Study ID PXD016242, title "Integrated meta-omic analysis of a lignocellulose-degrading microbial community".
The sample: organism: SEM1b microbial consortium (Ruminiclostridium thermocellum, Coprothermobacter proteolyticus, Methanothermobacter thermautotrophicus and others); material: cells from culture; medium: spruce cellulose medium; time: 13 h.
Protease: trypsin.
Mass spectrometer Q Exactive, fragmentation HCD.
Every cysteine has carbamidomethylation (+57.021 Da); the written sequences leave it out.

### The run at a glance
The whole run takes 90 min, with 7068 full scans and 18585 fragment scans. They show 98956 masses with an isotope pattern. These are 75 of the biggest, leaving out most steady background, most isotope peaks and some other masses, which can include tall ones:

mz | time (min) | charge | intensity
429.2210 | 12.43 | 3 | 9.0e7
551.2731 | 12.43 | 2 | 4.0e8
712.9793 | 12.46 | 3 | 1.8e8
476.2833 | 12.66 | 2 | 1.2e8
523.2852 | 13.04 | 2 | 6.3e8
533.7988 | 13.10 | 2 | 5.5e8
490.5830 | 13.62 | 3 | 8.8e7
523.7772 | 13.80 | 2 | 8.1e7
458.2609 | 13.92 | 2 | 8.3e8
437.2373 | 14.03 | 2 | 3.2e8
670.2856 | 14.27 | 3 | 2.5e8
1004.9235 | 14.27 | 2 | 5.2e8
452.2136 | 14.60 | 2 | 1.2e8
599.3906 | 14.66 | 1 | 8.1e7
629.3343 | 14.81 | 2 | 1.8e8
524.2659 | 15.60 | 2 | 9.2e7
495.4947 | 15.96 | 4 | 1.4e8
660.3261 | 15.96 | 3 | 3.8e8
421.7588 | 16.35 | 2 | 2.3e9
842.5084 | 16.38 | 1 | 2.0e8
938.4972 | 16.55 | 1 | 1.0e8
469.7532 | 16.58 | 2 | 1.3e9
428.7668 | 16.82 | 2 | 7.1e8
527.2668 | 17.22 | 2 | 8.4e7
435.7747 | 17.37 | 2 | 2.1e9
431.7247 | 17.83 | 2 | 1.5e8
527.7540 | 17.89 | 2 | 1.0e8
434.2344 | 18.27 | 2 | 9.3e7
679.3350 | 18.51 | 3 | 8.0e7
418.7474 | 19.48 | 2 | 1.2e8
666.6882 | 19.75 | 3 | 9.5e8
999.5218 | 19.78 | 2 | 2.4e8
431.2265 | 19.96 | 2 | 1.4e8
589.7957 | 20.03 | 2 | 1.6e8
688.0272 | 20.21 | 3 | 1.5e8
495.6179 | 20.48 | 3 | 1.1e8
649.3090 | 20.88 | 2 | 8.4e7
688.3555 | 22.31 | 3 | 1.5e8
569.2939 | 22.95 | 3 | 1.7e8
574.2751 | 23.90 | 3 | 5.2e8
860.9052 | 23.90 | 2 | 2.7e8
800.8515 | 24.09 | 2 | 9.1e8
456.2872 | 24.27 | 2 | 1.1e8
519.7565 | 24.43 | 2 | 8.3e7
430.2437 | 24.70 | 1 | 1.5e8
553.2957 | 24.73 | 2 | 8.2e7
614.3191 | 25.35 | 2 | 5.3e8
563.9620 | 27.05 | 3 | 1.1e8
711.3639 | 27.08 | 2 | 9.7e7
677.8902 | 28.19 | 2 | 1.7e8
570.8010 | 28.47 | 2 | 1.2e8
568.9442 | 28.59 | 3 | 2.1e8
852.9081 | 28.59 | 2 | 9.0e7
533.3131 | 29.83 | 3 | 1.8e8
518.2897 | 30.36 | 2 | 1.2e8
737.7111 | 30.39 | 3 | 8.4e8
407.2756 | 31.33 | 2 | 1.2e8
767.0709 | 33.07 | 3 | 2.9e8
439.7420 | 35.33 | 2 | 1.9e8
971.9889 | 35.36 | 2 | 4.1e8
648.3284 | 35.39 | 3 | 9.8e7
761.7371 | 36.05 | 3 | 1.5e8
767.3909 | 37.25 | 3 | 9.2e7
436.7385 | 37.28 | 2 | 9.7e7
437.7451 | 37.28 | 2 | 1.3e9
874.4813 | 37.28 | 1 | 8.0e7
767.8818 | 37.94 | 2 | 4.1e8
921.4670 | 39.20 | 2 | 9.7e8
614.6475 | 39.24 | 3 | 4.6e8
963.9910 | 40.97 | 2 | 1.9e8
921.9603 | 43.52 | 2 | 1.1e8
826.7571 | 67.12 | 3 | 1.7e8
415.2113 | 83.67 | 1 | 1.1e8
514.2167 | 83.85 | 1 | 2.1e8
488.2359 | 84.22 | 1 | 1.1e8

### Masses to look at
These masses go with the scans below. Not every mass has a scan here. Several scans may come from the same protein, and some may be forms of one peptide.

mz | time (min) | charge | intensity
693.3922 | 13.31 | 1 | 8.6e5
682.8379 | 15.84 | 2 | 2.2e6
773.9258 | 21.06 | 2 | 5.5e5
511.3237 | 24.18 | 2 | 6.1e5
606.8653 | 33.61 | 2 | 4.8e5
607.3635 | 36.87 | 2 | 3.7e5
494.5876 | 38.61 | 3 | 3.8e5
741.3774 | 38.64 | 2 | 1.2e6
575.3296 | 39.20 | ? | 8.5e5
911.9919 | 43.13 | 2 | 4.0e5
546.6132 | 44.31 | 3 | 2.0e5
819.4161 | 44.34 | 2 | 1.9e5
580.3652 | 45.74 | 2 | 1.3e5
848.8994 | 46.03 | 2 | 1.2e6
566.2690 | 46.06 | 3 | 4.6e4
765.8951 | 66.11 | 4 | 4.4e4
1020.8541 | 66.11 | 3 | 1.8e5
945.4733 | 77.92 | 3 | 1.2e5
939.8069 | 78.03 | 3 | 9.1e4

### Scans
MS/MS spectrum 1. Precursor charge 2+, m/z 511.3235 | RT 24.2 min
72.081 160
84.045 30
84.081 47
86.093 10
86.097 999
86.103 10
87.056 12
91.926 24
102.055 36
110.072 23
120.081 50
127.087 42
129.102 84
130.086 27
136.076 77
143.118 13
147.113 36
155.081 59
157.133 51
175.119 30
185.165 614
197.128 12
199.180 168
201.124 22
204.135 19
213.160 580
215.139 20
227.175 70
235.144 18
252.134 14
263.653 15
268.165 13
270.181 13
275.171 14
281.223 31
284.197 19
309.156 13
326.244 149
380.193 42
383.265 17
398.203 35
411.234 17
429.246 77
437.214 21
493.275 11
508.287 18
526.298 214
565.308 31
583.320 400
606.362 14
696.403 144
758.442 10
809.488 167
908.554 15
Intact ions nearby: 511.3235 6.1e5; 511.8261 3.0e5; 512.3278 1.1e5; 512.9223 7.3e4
Interpretation: IVLLGPPGAGK
Reliability: 99%
Alternative assignments: nothing close
Peak assignments: y1 +K = 147.11 | y2 +G = 204.14 | y3 +A = 275.17 | y5 +PG = 429.25 | y6 +P = 526.30 | y6++ = 263.65 | y7 +G = 583.32 | y8 +L = 696.40 | y9 +L = 809.49 | y10 +V = 908.55 | b2 +IV = 213.16 | b3 +L = 326.24 | y1-H2O = 129.10 | y1-NH3 = 130.09 | a2 = 185.17 | internal GP-CO = 127.09 | internal GP = 155.08 | internal LL-CO = 199.18 | internal LL = 227.18 | internal GPP = 252.13 | internal LGP = 268.17 | internal LLG = 284.20 | internal GPPG = 309.16 | internal PPGAG = 380.19 | internal VLLG = 383.27 | Imm-V = 72.08 | Imm-K-NH3 = 84.08 | Imm-L/I = 86.10

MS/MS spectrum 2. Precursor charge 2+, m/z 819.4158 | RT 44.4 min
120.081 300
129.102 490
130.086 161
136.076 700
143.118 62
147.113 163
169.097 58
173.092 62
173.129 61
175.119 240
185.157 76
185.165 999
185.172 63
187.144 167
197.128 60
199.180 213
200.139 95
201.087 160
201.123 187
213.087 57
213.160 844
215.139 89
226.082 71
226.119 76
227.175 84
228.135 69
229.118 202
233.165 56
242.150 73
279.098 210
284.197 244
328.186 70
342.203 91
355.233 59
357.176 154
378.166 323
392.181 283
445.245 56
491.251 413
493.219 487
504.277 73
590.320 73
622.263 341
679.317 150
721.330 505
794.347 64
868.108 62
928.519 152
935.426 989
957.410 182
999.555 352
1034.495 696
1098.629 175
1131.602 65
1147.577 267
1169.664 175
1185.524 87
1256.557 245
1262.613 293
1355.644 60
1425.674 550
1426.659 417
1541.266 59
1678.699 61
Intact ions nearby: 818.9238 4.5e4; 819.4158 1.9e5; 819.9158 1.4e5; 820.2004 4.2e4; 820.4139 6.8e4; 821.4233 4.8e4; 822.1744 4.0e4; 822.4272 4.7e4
Interpretation: IVYDLVDVVEGTCR
Reliability: 99%
Alternative assignments: nothing close
Peak assignments: y1 +R = 175.12 | y4 +GTC = 493.22 | y5 +E = 622.26 | y6 +V = 721.33 | y8 +DV = 935.43 | y9 +V = 1034.50 | y10 +L = 1147.58 | y11 +D = 1262.61 | y12 +Y = 1425.67 | b2 +IV = 213.16 | b4 +YD = 491.25 | a2 = 185.17 | internal DL-CO = 201.12 | internal DL = 229.12 | internal YD = 279.10 | internal DLV = 328.19 | internal VYD = 378.17 | internal YDL = 392.18 | Imm-Y = 136.08

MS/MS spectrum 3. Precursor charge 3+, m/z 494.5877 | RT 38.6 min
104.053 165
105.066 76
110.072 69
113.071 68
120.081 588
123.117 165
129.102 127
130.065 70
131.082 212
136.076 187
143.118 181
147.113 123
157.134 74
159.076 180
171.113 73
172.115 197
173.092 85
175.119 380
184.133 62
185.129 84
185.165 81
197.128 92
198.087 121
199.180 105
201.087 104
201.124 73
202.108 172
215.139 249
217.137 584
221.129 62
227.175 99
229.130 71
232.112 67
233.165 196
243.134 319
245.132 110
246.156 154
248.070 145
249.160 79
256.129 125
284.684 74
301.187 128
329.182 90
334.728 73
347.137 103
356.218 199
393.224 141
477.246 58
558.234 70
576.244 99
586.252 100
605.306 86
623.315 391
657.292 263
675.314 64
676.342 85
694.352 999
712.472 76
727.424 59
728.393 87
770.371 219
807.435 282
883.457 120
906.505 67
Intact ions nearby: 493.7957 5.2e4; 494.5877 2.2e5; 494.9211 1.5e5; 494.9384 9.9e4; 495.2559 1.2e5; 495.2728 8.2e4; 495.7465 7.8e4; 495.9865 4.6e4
Interpretation: ASGISCVIAETFAR
Reliability: 99%
Alternative assignments: nothing close
Peak assignments: y1 +R = 175.12 | y2 +A = 246.16 | y3 +F = 393.22 | y5 +ET = 623.32 | y6 +A = 694.35 | y7 +I = 807.44 | y8 +V = 906.51 | b2 +AS = 159.08 | b4 +GI = 329.18 | b6 +SC = 576.24 | b7 +V = 675.31 | y2-NH3 = 229.13 | y4-NH3 = 477.25 | y5-H2O = 605.31 | y6-H2O = 676.34 | b3-H2O = 198.09 | b6-H2O = 558.23 | a2 = 131.08 | a4 = 301.19 | internal GI-CO = 143.12 | internal IA-CO = 157.13 | internal GI = 171.11 | internal AE-CO = 173.09 | internal IA = 185.13 | internal AE = 201.09 | internal IS = 201.12 | internal SC = 248.07 | internal SCV = 347.14 | Imm-F = 120.08
Apparently also in the isolation window: MILELLLANHCR (3+, m/z 494.94): b2 = 245.13 | y4 = 586.25 | y5 = 657.29 | y6 = 770.37 | y7 = 883.46

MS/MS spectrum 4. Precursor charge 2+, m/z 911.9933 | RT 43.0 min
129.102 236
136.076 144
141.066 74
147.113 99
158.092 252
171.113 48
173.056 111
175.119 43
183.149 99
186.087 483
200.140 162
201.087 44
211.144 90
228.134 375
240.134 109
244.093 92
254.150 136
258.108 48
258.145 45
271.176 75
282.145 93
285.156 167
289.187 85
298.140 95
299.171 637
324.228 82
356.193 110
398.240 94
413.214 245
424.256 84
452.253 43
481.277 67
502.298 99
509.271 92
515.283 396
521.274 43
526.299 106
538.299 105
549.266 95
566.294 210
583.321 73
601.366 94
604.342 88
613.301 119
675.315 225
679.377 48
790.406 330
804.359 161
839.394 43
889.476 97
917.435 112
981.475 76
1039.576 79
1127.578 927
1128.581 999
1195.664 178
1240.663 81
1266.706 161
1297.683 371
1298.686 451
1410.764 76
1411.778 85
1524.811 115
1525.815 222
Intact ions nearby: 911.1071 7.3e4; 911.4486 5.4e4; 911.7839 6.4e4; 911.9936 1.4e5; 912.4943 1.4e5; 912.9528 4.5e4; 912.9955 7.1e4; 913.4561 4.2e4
Interpretation: NAINIGLPIIECPEAAK
Reliability: 99%
Alternative assignments: nothing close
Peak assignments: y1 +K = 147.11 | y3 +AA = 289.19 | y5 +PE = 515.28 | y6 +C = 675.32 | y7 +E = 804.36 | y8 +I = 917.44 | y10 +PI = 1127.58 | y11 +L = 1240.66 | y12 +G = 1297.68 | y13 +I = 1410.76 | y14 +N = 1524.81 | b2 +NA = 186.09 | b3 +I = 299.17 | b4 +N = 413.21 | b5 +I = 526.30 | b6 +G = 583.32 | y1-H2O = 129.10 | y2-H2O = 200.14 | b3-NH3 = 282.15 | b5-NH3 = 509.27 | b6-NH3 = 566.29 | b7-NH3 = 679.38 | a2 = 158.09 | a3 = 271.18 | internal IG = 171.11 | internal LP-CO = 183.15 | internal EA = 201.09 | internal LP = 211.14 | internal IN = 228.13 | internal NIG = 285.16 | internal PEA = 298.14 | internal LPI = 324.23 | internal INIG = 398.24 | internal PIIEC = 613.30 | y10 13C = 1128.58 | y12 13C = 1298.69 | y13 13C = 1411.78

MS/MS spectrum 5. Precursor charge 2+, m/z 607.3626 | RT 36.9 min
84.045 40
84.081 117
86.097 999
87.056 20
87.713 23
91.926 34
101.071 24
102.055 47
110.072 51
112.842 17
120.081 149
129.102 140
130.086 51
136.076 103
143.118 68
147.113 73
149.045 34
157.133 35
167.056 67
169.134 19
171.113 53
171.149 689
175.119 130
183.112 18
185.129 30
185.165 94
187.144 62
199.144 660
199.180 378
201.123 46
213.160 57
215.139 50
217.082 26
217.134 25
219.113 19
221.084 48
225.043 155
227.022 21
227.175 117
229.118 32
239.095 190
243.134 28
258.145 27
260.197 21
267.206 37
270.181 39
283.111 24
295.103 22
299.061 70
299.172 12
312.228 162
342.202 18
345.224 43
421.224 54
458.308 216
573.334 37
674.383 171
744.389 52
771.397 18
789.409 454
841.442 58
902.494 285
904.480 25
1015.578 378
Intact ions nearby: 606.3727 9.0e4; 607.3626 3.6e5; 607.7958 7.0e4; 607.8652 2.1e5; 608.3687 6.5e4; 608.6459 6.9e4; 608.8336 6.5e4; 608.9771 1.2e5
Interpretation: VVLIDTDIGLR
Reliability: 99%
Alternative assignments: nothing close
Peak assignments: y1 +R = 175.12 | y3 +GL = 345.22 | y4 +I = 458.31 | y5 +D = 573.33 | y6 +T = 674.38 | y7 +D = 789.41 | y8 +I = 902.49 | y9 +L = 1015.58 | b2 +VV = 199.14 | b3 +L = 312.23 | y7-H2O = 771.40 | a2 = 171.15 | internal IG-CO = 143.12 | internal IG = 171.11 | internal VL-CO = 185.17 | internal LI-CO = 199.18 | internal ID-CO = 201.12 | internal VL = 213.16 | internal DT = 217.08 | internal LI = 227.18 | internal ID = 229.12 | internal LID = 342.20 | Imm-L/I = 86.10

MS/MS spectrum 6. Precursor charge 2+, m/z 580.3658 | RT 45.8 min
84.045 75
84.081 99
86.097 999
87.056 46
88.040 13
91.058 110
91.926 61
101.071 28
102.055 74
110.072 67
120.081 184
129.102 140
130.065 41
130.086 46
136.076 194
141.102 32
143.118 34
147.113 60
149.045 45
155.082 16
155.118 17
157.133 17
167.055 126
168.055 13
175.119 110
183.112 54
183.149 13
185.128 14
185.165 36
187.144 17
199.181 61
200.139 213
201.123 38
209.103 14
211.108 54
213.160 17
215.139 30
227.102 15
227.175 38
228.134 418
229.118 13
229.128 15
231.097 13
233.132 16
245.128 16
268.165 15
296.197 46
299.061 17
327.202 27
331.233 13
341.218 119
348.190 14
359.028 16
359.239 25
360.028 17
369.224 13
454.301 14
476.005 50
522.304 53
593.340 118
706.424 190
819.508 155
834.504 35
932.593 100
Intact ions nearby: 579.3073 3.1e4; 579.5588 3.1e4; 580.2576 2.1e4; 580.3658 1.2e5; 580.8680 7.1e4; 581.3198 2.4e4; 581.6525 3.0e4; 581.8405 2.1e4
Interpretation: INILLAYIAR
Reliability: 99%
Alternative assignments: nothing close
Peak assignments: y1 +R = 175.12 | y3 +IA = 359.24 | y4 +Y = 522.30 | y5 +A = 593.34 | y6 +L = 706.42 | y7 +L = 819.51 | y8 +I = 932.59 | b2 +IN = 228.13 | b3 +I = 341.22 | b4 +L = 454.30 | y2-NH3 = 229.13 | b2-NH3 = 211.11 | a2 = 200.14 | internal LA-CO = 157.13 | internal LA = 185.13 | internal IL-CO = 199.18 | internal IL = 227.18 | internal LAY = 348.19 | Imm-L/I = 86.10 | Imm-N = 87.06 | Imm-Y = 136.08

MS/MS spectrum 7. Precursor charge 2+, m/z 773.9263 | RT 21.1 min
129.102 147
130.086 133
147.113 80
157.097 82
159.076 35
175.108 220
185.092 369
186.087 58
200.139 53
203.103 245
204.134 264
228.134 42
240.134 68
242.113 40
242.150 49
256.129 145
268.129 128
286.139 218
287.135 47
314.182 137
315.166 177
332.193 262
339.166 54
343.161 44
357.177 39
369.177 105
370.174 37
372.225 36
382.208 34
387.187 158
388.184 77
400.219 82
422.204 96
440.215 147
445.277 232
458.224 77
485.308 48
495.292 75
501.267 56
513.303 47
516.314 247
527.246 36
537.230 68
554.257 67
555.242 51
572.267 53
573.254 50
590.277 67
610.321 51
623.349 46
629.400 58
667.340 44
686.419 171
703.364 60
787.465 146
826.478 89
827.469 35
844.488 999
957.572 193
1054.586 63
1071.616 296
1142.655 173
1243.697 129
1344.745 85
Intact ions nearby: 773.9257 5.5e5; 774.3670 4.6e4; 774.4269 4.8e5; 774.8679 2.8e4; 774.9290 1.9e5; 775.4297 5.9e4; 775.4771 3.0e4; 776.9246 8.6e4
Interpretation: TTTTANIGTGLALQGK
Reliability: 99%
Alternative assignments: nothing close
Peak assignments: y1 +K = 147.11 | y2 +G = 204.13 | y3 +Q = 332.19 | y4 +L = 445.28 | y5 +A = 516.31 | y6 +L = 629.40 | y7 +G = 686.42 | y8 +T = 787.47 | y9 +G = 844.49 | y10 +I = 957.57 | y11 +N = 1071.62 | y12 +A = 1142.66 | y13 +T = 1243.70 | y14 +T = 1344.75 | b2 +TT = 203.10 | b6 = 590.28 | b7 +I = 703.36 | y1-H2O = 129.10 | y1-NH3 = 130.09 | y3-H2O = 314.18 | y3-NH3 = 315.17 | y9-H2O = 826.48 | y9-NH3 = 827.47 | y11-NH3 = 1054.59 | b2-H2O = 185.09 | b3-H2O = 286.14 | b4-H2O = 387.19 | b5-H2O = 458.22 | b6-H2O = 572.27 | b6-NH3 = 573.25 | a2 = 175.11 | internal GT = 159.08 | internal AN = 186.09 | internal NI-CO = 200.14 | internal NI = 228.13 | internal LQ = 242.15 | internal TAN = 287.14 | internal TTAN = 388.18 | internal TANI = 400.22

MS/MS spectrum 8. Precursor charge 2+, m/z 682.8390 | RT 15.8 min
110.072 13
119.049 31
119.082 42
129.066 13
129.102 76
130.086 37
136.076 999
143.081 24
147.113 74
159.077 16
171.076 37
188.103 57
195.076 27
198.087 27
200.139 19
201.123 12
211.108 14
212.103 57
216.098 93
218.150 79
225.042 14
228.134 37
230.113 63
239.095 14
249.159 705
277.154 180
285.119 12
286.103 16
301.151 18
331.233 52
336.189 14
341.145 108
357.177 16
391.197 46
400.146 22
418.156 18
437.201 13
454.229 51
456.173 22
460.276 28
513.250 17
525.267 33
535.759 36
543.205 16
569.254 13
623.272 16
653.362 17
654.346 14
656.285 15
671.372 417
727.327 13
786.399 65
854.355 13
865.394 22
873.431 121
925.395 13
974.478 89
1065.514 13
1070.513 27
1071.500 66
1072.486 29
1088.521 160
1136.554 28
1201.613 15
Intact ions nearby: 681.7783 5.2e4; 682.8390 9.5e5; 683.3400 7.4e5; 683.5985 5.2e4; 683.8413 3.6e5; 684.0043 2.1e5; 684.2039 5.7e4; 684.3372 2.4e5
Interpretation: YLNTSDPNELAK
Reliability: 99%
Alternative assignments: nothing close
Peak assignments: y1 +K = 147.11 | y2 +A = 218.15 | y3 +L = 331.23 | y4 +E = 460.28 | y6 +PN = 671.37 | y6++ = 336.19 | y7 +D = 786.40 | y8 +S = 873.43 | y9 +T = 974.48 | y10 +N = 1088.52 | y11 +L = 1201.61 | b2 +YL = 277.15 | b3 +N = 391.20 | y1-H2O = 129.10 | y1-NH3 = 130.09 | y2-H2O = 200.14 | y2-NH3 = 201.12 | y6-H2O = 653.36 | y6-NH3 = 654.35 | y10-H2O = 1070.51 | y10-NH3 = 1071.50 | y10-H2O++ = 535.76 | a2 = 249.16 | internal NT-CO = 188.10 | internal NT-H2O = 198.09 | internal PN = 212.10 | internal NT = 216.10 | internal LN = 228.13 | internal PNE = 341.15 | internal NEL = 357.18 | internal NTSD = 418.16 | internal PNEL = 454.23 | internal DPNE = 456.17 | internal PNELA = 525.27 | Imm-Y = 136.08

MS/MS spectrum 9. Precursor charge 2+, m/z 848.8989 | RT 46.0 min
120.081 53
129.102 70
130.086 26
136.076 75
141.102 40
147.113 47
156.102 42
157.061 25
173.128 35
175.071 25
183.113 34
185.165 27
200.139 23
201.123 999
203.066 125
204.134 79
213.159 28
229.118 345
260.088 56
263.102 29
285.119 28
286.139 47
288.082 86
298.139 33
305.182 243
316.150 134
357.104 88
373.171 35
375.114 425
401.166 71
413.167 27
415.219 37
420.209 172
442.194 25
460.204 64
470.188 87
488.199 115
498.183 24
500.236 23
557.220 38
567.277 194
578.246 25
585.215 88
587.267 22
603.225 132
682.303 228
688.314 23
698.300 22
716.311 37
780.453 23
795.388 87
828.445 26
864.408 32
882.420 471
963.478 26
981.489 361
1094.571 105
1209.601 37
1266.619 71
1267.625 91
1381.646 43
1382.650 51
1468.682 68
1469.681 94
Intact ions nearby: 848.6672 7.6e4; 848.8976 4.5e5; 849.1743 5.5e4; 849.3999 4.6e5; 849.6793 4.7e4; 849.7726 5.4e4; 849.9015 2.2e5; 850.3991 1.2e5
Interpretation: DISDGDIVSIDFDTGK
Reliability: 99%
Alternative assignments: nothing close
Peak assignments: y1 +K = 147.11 | y2 +G = 204.13 | y3 +T = 305.18 | y4 +D = 420.21 | y5 +F = 567.28 | y6 +D = 682.30 | y7 +I = 795.39 | y8 +S = 882.42 | y9 +V = 981.49 | y10 +I = 1094.57 | y11 +D = 1209.60 | y12 +G = 1266.62 | y13 +D = 1381.65 | y14 +S = 1468.68 | b2 +DI = 229.12 | b3 +S = 316.15 | b5 +DG = 488.20 | b6 +D = 603.23 | b7 +I = 716.31 | y1-H2O = 129.10 | y1-NH3 = 130.09 | y8-H2O = 864.41 | y9-H2O = 963.48 | b3-H2O = 298.14 | b4-H2O = 413.17 | b5-H2O = 470.19 | b6-H2O = 585.22 | b7-H2O = 698.30 | a2 = 201.12 | a5 = 460.20 | a7 = 688.31 | internal SD-CO = 175.07 | internal IV-CO = 185.17 | internal SD = 203.07 | internal IV = 213.16 | internal SDG = 260.09 | internal DF = 263.10 | internal GDI = 286.14 | internal DGD = 288.08 | internal ISDG = 373.17 | internal SDGD = 375.11 | internal DGDI = 401.17 | internal DIVS = 415.22 | Imm-F = 120.08 | y12 13C = 1267.63 | y13 13C = 1382.65 | y14 13C = 1469.68

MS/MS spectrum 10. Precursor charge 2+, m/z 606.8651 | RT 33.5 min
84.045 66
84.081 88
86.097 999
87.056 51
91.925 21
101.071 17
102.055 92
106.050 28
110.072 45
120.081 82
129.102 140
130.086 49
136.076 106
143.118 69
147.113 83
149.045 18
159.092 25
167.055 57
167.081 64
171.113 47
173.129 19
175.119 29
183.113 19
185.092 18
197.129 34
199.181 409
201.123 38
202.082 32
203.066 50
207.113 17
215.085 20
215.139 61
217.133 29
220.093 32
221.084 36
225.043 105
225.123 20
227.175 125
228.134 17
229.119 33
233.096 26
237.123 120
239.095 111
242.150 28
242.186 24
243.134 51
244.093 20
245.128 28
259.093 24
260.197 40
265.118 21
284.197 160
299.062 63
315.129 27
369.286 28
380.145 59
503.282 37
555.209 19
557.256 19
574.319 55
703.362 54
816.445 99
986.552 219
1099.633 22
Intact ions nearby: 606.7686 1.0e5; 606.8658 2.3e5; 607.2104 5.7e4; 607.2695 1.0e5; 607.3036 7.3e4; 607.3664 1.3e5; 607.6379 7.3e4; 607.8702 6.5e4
Interpretation: IIGLLEANELK
Reliability: 99%
Alternative assignments: nothing close
Peak assignments: y1 +K = 147.11 | y2 +L = 260.20 | y4 +NE = 503.28 | y5 +A = 574.32 | y6 +E = 703.36 | y7 +L = 816.45 | y9 +GL = 986.55 | y10 +I = 1099.63 | b2 +II = 227.18 | b3 +G = 284.20 | y1-H2O = 129.10 | y1-NH3 = 130.09 | y2-H2O = 242.19 | a2 = 199.18 | internal IG-CO = 143.12 | internal IG = 171.11 | internal LE-CO = 215.14 | internal LE-H2O = 225.12 | internal LE = 243.13 | internal NE = 244.09 | internal EAN = 315.13 | Imm-E-H2O = 84.05 | Imm-K-NH3 = 84.08 | Imm-L/I = 86.10 | Imm-N = 87.06 | Imm-E = 102.06

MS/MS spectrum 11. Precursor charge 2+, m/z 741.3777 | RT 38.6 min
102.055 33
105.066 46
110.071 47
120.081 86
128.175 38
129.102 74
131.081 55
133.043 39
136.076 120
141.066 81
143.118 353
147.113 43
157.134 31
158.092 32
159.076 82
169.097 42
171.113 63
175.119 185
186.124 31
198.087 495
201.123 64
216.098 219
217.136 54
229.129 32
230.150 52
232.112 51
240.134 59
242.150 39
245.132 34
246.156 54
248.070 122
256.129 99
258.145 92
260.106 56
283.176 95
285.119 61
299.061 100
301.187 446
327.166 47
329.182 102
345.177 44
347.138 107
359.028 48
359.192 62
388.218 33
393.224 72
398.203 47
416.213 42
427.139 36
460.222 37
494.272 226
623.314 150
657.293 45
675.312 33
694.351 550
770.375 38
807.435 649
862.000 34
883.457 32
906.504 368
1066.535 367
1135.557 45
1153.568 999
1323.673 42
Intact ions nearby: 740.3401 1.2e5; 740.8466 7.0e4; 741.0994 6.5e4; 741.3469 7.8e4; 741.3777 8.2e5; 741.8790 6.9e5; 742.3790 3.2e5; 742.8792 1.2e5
Same neutral mass as scan 3, in a different charge state and at about the same time. Recurring here: that scan's b7, y1, y2, y3, y5, y6, y7 and y8.
Interpretation: ASGISCVIAETFAR
Reliability: 99%
Alternative assignments: nothing close
Peak assignments: y1 +R = 175.12 | y2 +A = 246.16 | y3 +F = 393.22 | y4 +T = 494.27 | y5 +E = 623.31 | y6 +A = 694.35 | y7 +I = 807.44 | y8 +V = 906.50 | y9 +C = 1066.54 | y10 +S = 1153.57 | y12 +GI = 1323.67 | b2 +AS = 159.08 | b3 +G = 216.10 | b4 +I = 329.18 | b5 +S = 416.21 | b7 +CV = 675.31 | y1-NH3 = 158.09 | y2-NH3 = 229.13 | y10-H2O = 1135.56 | b2-H2O = 141.07 | b3-H2O = 198.09 | b5-H2O = 398.20 | a2 = 131.08 | a4 = 301.19 | a5 = 388.22 | internal GI-CO = 143.12 | internal GI = 171.11 | internal IS = 201.12 | internal CV-CO = 232.11 | internal SGI-H2O = 240.13 | internal SC = 248.07 | internal SGI = 258.15 | internal CV = 260.11 | internal SGIS = 345.18 | internal SCV = 347.14 | internal ISCV = 460.22 | Imm-E = 102.06 | Imm-F = 120.08 | Imm-C(cam) = 133.04

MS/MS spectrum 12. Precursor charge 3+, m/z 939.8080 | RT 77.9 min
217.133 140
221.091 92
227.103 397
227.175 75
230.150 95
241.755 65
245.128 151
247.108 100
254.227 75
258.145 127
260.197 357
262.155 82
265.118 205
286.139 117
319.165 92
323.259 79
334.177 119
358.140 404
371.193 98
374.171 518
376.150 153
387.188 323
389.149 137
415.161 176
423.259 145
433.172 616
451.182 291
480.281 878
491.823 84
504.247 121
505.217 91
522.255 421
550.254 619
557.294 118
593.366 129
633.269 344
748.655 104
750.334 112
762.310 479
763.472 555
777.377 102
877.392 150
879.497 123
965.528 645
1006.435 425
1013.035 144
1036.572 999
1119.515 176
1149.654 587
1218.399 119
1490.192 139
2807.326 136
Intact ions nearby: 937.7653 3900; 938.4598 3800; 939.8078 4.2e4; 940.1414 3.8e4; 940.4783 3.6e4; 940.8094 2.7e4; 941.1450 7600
Interpretation: EYTGVPFPEFMQEIIASDGLIGYIK
Reliability: 90%
Alternative assignments: nothing close
Peak assignments: y2 +IK = 260.20 | y3 +Y = 423.26 | y4 +G = 480.28 | y5 +I = 593.37 | y7 +GL = 763.47 | y9 +SD = 965.53 | y10 +A = 1036.57 | y11 +I = 1149.65 | b4 = 451.18 | b5 +V = 550.25 | b3-H2O = 376.15 | b4-H2O = 433.17 | a2 = 265.12 | a5 = 522.26 | internal PF-CO = 217.13 | internal GY = 221.09 | internal PE = 227.10 | internal II = 227.18 | internal PF = 245.13 | internal TGV = 258.15 | internal DGL = 286.14 | internal IGY = 334.18 | internal QEI = 371.19 | internal FPE = 374.17 | internal IASD = 387.19 | internal MQE = 389.15 | internal PEFMQ = 633.27 | internal PEFMQE = 762.31

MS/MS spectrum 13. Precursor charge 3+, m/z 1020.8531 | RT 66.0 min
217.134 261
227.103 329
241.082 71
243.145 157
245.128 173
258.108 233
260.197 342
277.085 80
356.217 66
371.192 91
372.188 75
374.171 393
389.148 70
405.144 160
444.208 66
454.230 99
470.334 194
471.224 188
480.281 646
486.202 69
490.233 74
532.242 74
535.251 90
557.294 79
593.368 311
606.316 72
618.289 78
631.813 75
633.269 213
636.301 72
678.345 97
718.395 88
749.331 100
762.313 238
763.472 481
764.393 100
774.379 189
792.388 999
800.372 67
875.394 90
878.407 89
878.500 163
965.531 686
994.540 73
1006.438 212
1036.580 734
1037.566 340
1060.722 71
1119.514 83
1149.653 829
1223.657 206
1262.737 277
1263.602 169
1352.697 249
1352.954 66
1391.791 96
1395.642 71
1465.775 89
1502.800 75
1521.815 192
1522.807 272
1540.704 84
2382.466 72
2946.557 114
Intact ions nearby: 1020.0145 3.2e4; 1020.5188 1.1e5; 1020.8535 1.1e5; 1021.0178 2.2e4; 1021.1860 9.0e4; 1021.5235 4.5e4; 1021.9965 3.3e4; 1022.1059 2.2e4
Interpretation: NKEYTGVPFPEFMQEIIASDGLIGYIK as its M+1 isotope
Reliability: 95%
Alternative assignments: nothing close
Peak assignments: y2 +IK = 260.20 | y4 +GY = 480.28 | y5 +I = 593.37 | y7 +GL = 763.47 | y8 +D = 878.50 | y9 +S = 965.53 | y11 +IA = 1149.65 | y12 +I = 1262.74 | y13 +E = 1391.79 | b2 +NK = 243.15 | b3 +E = 372.19 | b4 +Y = 535.25 | b5 +T = 636.30 | b7 +GV = 792.39 | b13 = 1540.70 | y14-NH3 = 1502.80 | b5-H2O = 618.29 | b7-H2O = 774.38 | a7 = 764.39 | internal PF-CO = 217.13 | internal PE = 227.10 | internal PF = 245.13 | internal QE = 258.11 | internal EII = 356.22 | internal QEI = 371.19 | internal FPE = 374.17 | internal MQE = 389.15 | internal PFPE = 471.22 | internal PEFMQ = 633.27 | internal PFPEFM = 749.33 | internal PEFMQE = 762.31

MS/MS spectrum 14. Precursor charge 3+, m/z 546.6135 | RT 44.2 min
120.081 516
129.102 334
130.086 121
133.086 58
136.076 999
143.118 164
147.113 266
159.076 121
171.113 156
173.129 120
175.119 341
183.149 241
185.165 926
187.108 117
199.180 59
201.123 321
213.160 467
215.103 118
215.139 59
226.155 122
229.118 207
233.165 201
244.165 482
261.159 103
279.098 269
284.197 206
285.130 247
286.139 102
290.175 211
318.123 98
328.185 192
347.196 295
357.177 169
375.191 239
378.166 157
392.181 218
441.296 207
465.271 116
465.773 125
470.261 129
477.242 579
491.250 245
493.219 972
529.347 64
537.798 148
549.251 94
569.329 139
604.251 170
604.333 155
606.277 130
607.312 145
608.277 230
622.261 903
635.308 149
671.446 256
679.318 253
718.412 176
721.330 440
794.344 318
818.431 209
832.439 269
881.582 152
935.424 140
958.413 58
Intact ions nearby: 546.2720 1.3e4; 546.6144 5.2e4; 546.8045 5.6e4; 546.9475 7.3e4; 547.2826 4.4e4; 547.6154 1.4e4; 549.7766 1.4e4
The same neutral mass as scan 2, at another charge and at about the same time. Shared peaks include scan 2's b2, b4, y1, y4, y5, y6 and y8.
Interpretation: IVYDLVDVVEGTCR
Reliability: 99%
Alternative assignments: nothing close
Peak assignments: y1 +R = 175.12 | y4 +GTC = 493.22 | y5 +E = 622.26 | y6 +V = 721.33 | y8 +DV = 935.42 | b2 +IV = 213.16 | b4 +YD = 491.25 | b5 +L = 604.33 | b7 +VD = 818.43 | y2-NH3 = 318.12 | y5-H2O = 604.25 | a2 = 185.17 | internal VEG = 286.14 | internal DLV = 328.19 | internal VYD = 378.17 | internal YDL = 392.18 | Imm-Y = 136.08

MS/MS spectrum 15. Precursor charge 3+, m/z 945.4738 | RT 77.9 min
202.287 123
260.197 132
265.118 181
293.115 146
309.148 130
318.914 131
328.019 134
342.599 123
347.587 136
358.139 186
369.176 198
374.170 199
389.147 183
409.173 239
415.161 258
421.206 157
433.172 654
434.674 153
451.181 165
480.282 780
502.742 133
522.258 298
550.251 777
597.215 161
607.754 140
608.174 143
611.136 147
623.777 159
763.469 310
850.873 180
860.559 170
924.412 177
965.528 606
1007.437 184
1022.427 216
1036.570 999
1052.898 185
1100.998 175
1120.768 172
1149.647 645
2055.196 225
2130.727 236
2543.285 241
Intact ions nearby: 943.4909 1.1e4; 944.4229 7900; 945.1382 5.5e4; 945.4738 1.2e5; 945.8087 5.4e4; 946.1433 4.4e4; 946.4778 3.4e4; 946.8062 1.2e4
Interpretation: EYTGVPFPEFM[+15.9949]QEIIASDGLIGYIK as its M+1 isotope
Reliability: 85%
Alternative assignments: nothing close
Peak assignments: y2 +IK = 260.20 | y4 +GY = 480.28 | y7 +GLI = 763.47 | y9 +SD = 965.53 | y10 +A = 1036.57 | y11 +I = 1149.65 | b2 +EY = 293.12 | b4 +TG = 451.18 | b5 +V = 550.25 | b4-H2O = 433.17 | a2 = 265.12 | a5 = 522.26 | internal FPE = 374.17 | internal YTGV = 421.21

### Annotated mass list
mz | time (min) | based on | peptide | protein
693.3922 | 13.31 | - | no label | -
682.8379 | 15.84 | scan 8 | YLNTSDPNELAK | leuD
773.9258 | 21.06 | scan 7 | TTTTANIGTGLALQGK | Septum site-determining protein MinD (A3DBK5)
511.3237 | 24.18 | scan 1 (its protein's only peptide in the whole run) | IVLLGPPGAGK | adk (rests on one peptide)
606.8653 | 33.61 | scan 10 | IIGLLEANELK | Septum site-determining protein MinD (A3DBK5)
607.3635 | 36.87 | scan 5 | VVLIDTDIGLR | Septum site-determining protein MinD (A3DBK5)
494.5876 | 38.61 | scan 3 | ASGISCVIAETFAR | leuD
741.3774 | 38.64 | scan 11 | ASGISCVIAETFAR | leuD
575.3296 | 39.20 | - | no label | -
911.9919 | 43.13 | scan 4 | NAINIGLPIIECPEAAK | leuD
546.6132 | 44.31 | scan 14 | IVYDLVDVVEGTCR | Septum site-determining protein MinD (A3DBK5)
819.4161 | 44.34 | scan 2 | IVYDLVDVVEGTCR | Septum site-determining protein MinD (A3DBK5)
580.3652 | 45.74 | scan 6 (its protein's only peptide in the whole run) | INILLAYIAR | MTH_1732 (rests on one peptide)
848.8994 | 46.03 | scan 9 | DISDGDIVSIDFDTGK | leuD
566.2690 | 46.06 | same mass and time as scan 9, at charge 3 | DISDGDIVSIDFDTGK | leuD
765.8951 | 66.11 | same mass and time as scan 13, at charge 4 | NKEYTGVPFPEFMQEIIASDGLIGYIK as its M+1 isotope | leuD
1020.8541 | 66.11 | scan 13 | NKEYTGVPFPEFMQEIIASDGLIGYIK as its M+1 isotope | leuD
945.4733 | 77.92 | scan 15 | EYTGVPFPEFM[+15.9949]QEIIASDGLIGYIK as its M+1 isotope | leuD
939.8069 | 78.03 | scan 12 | EYTGVPFPEFMQEIIASDGLIGYIK | leuD

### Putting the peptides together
- Scans 2, 5, 7, 10 and 14: 4 peptides of Septum site-determining protein MinD (Cthe_0093, A3DBK5, Acetivibrio thermocellus). These scans cover residues 17-32, 34-44, 56-69 and 155-165 of its 266 residues.
- Scans 3, 4, 8, 9, 11, 12, 13 and 15: 6 peptides of 3-isopropylmalate dehydratase small subunit (leuD, A3DHI3, Acetivibrio thermocellus). These scans cover residues 46-57, 98-111, 116-148 and 155-181 of its 189 residues.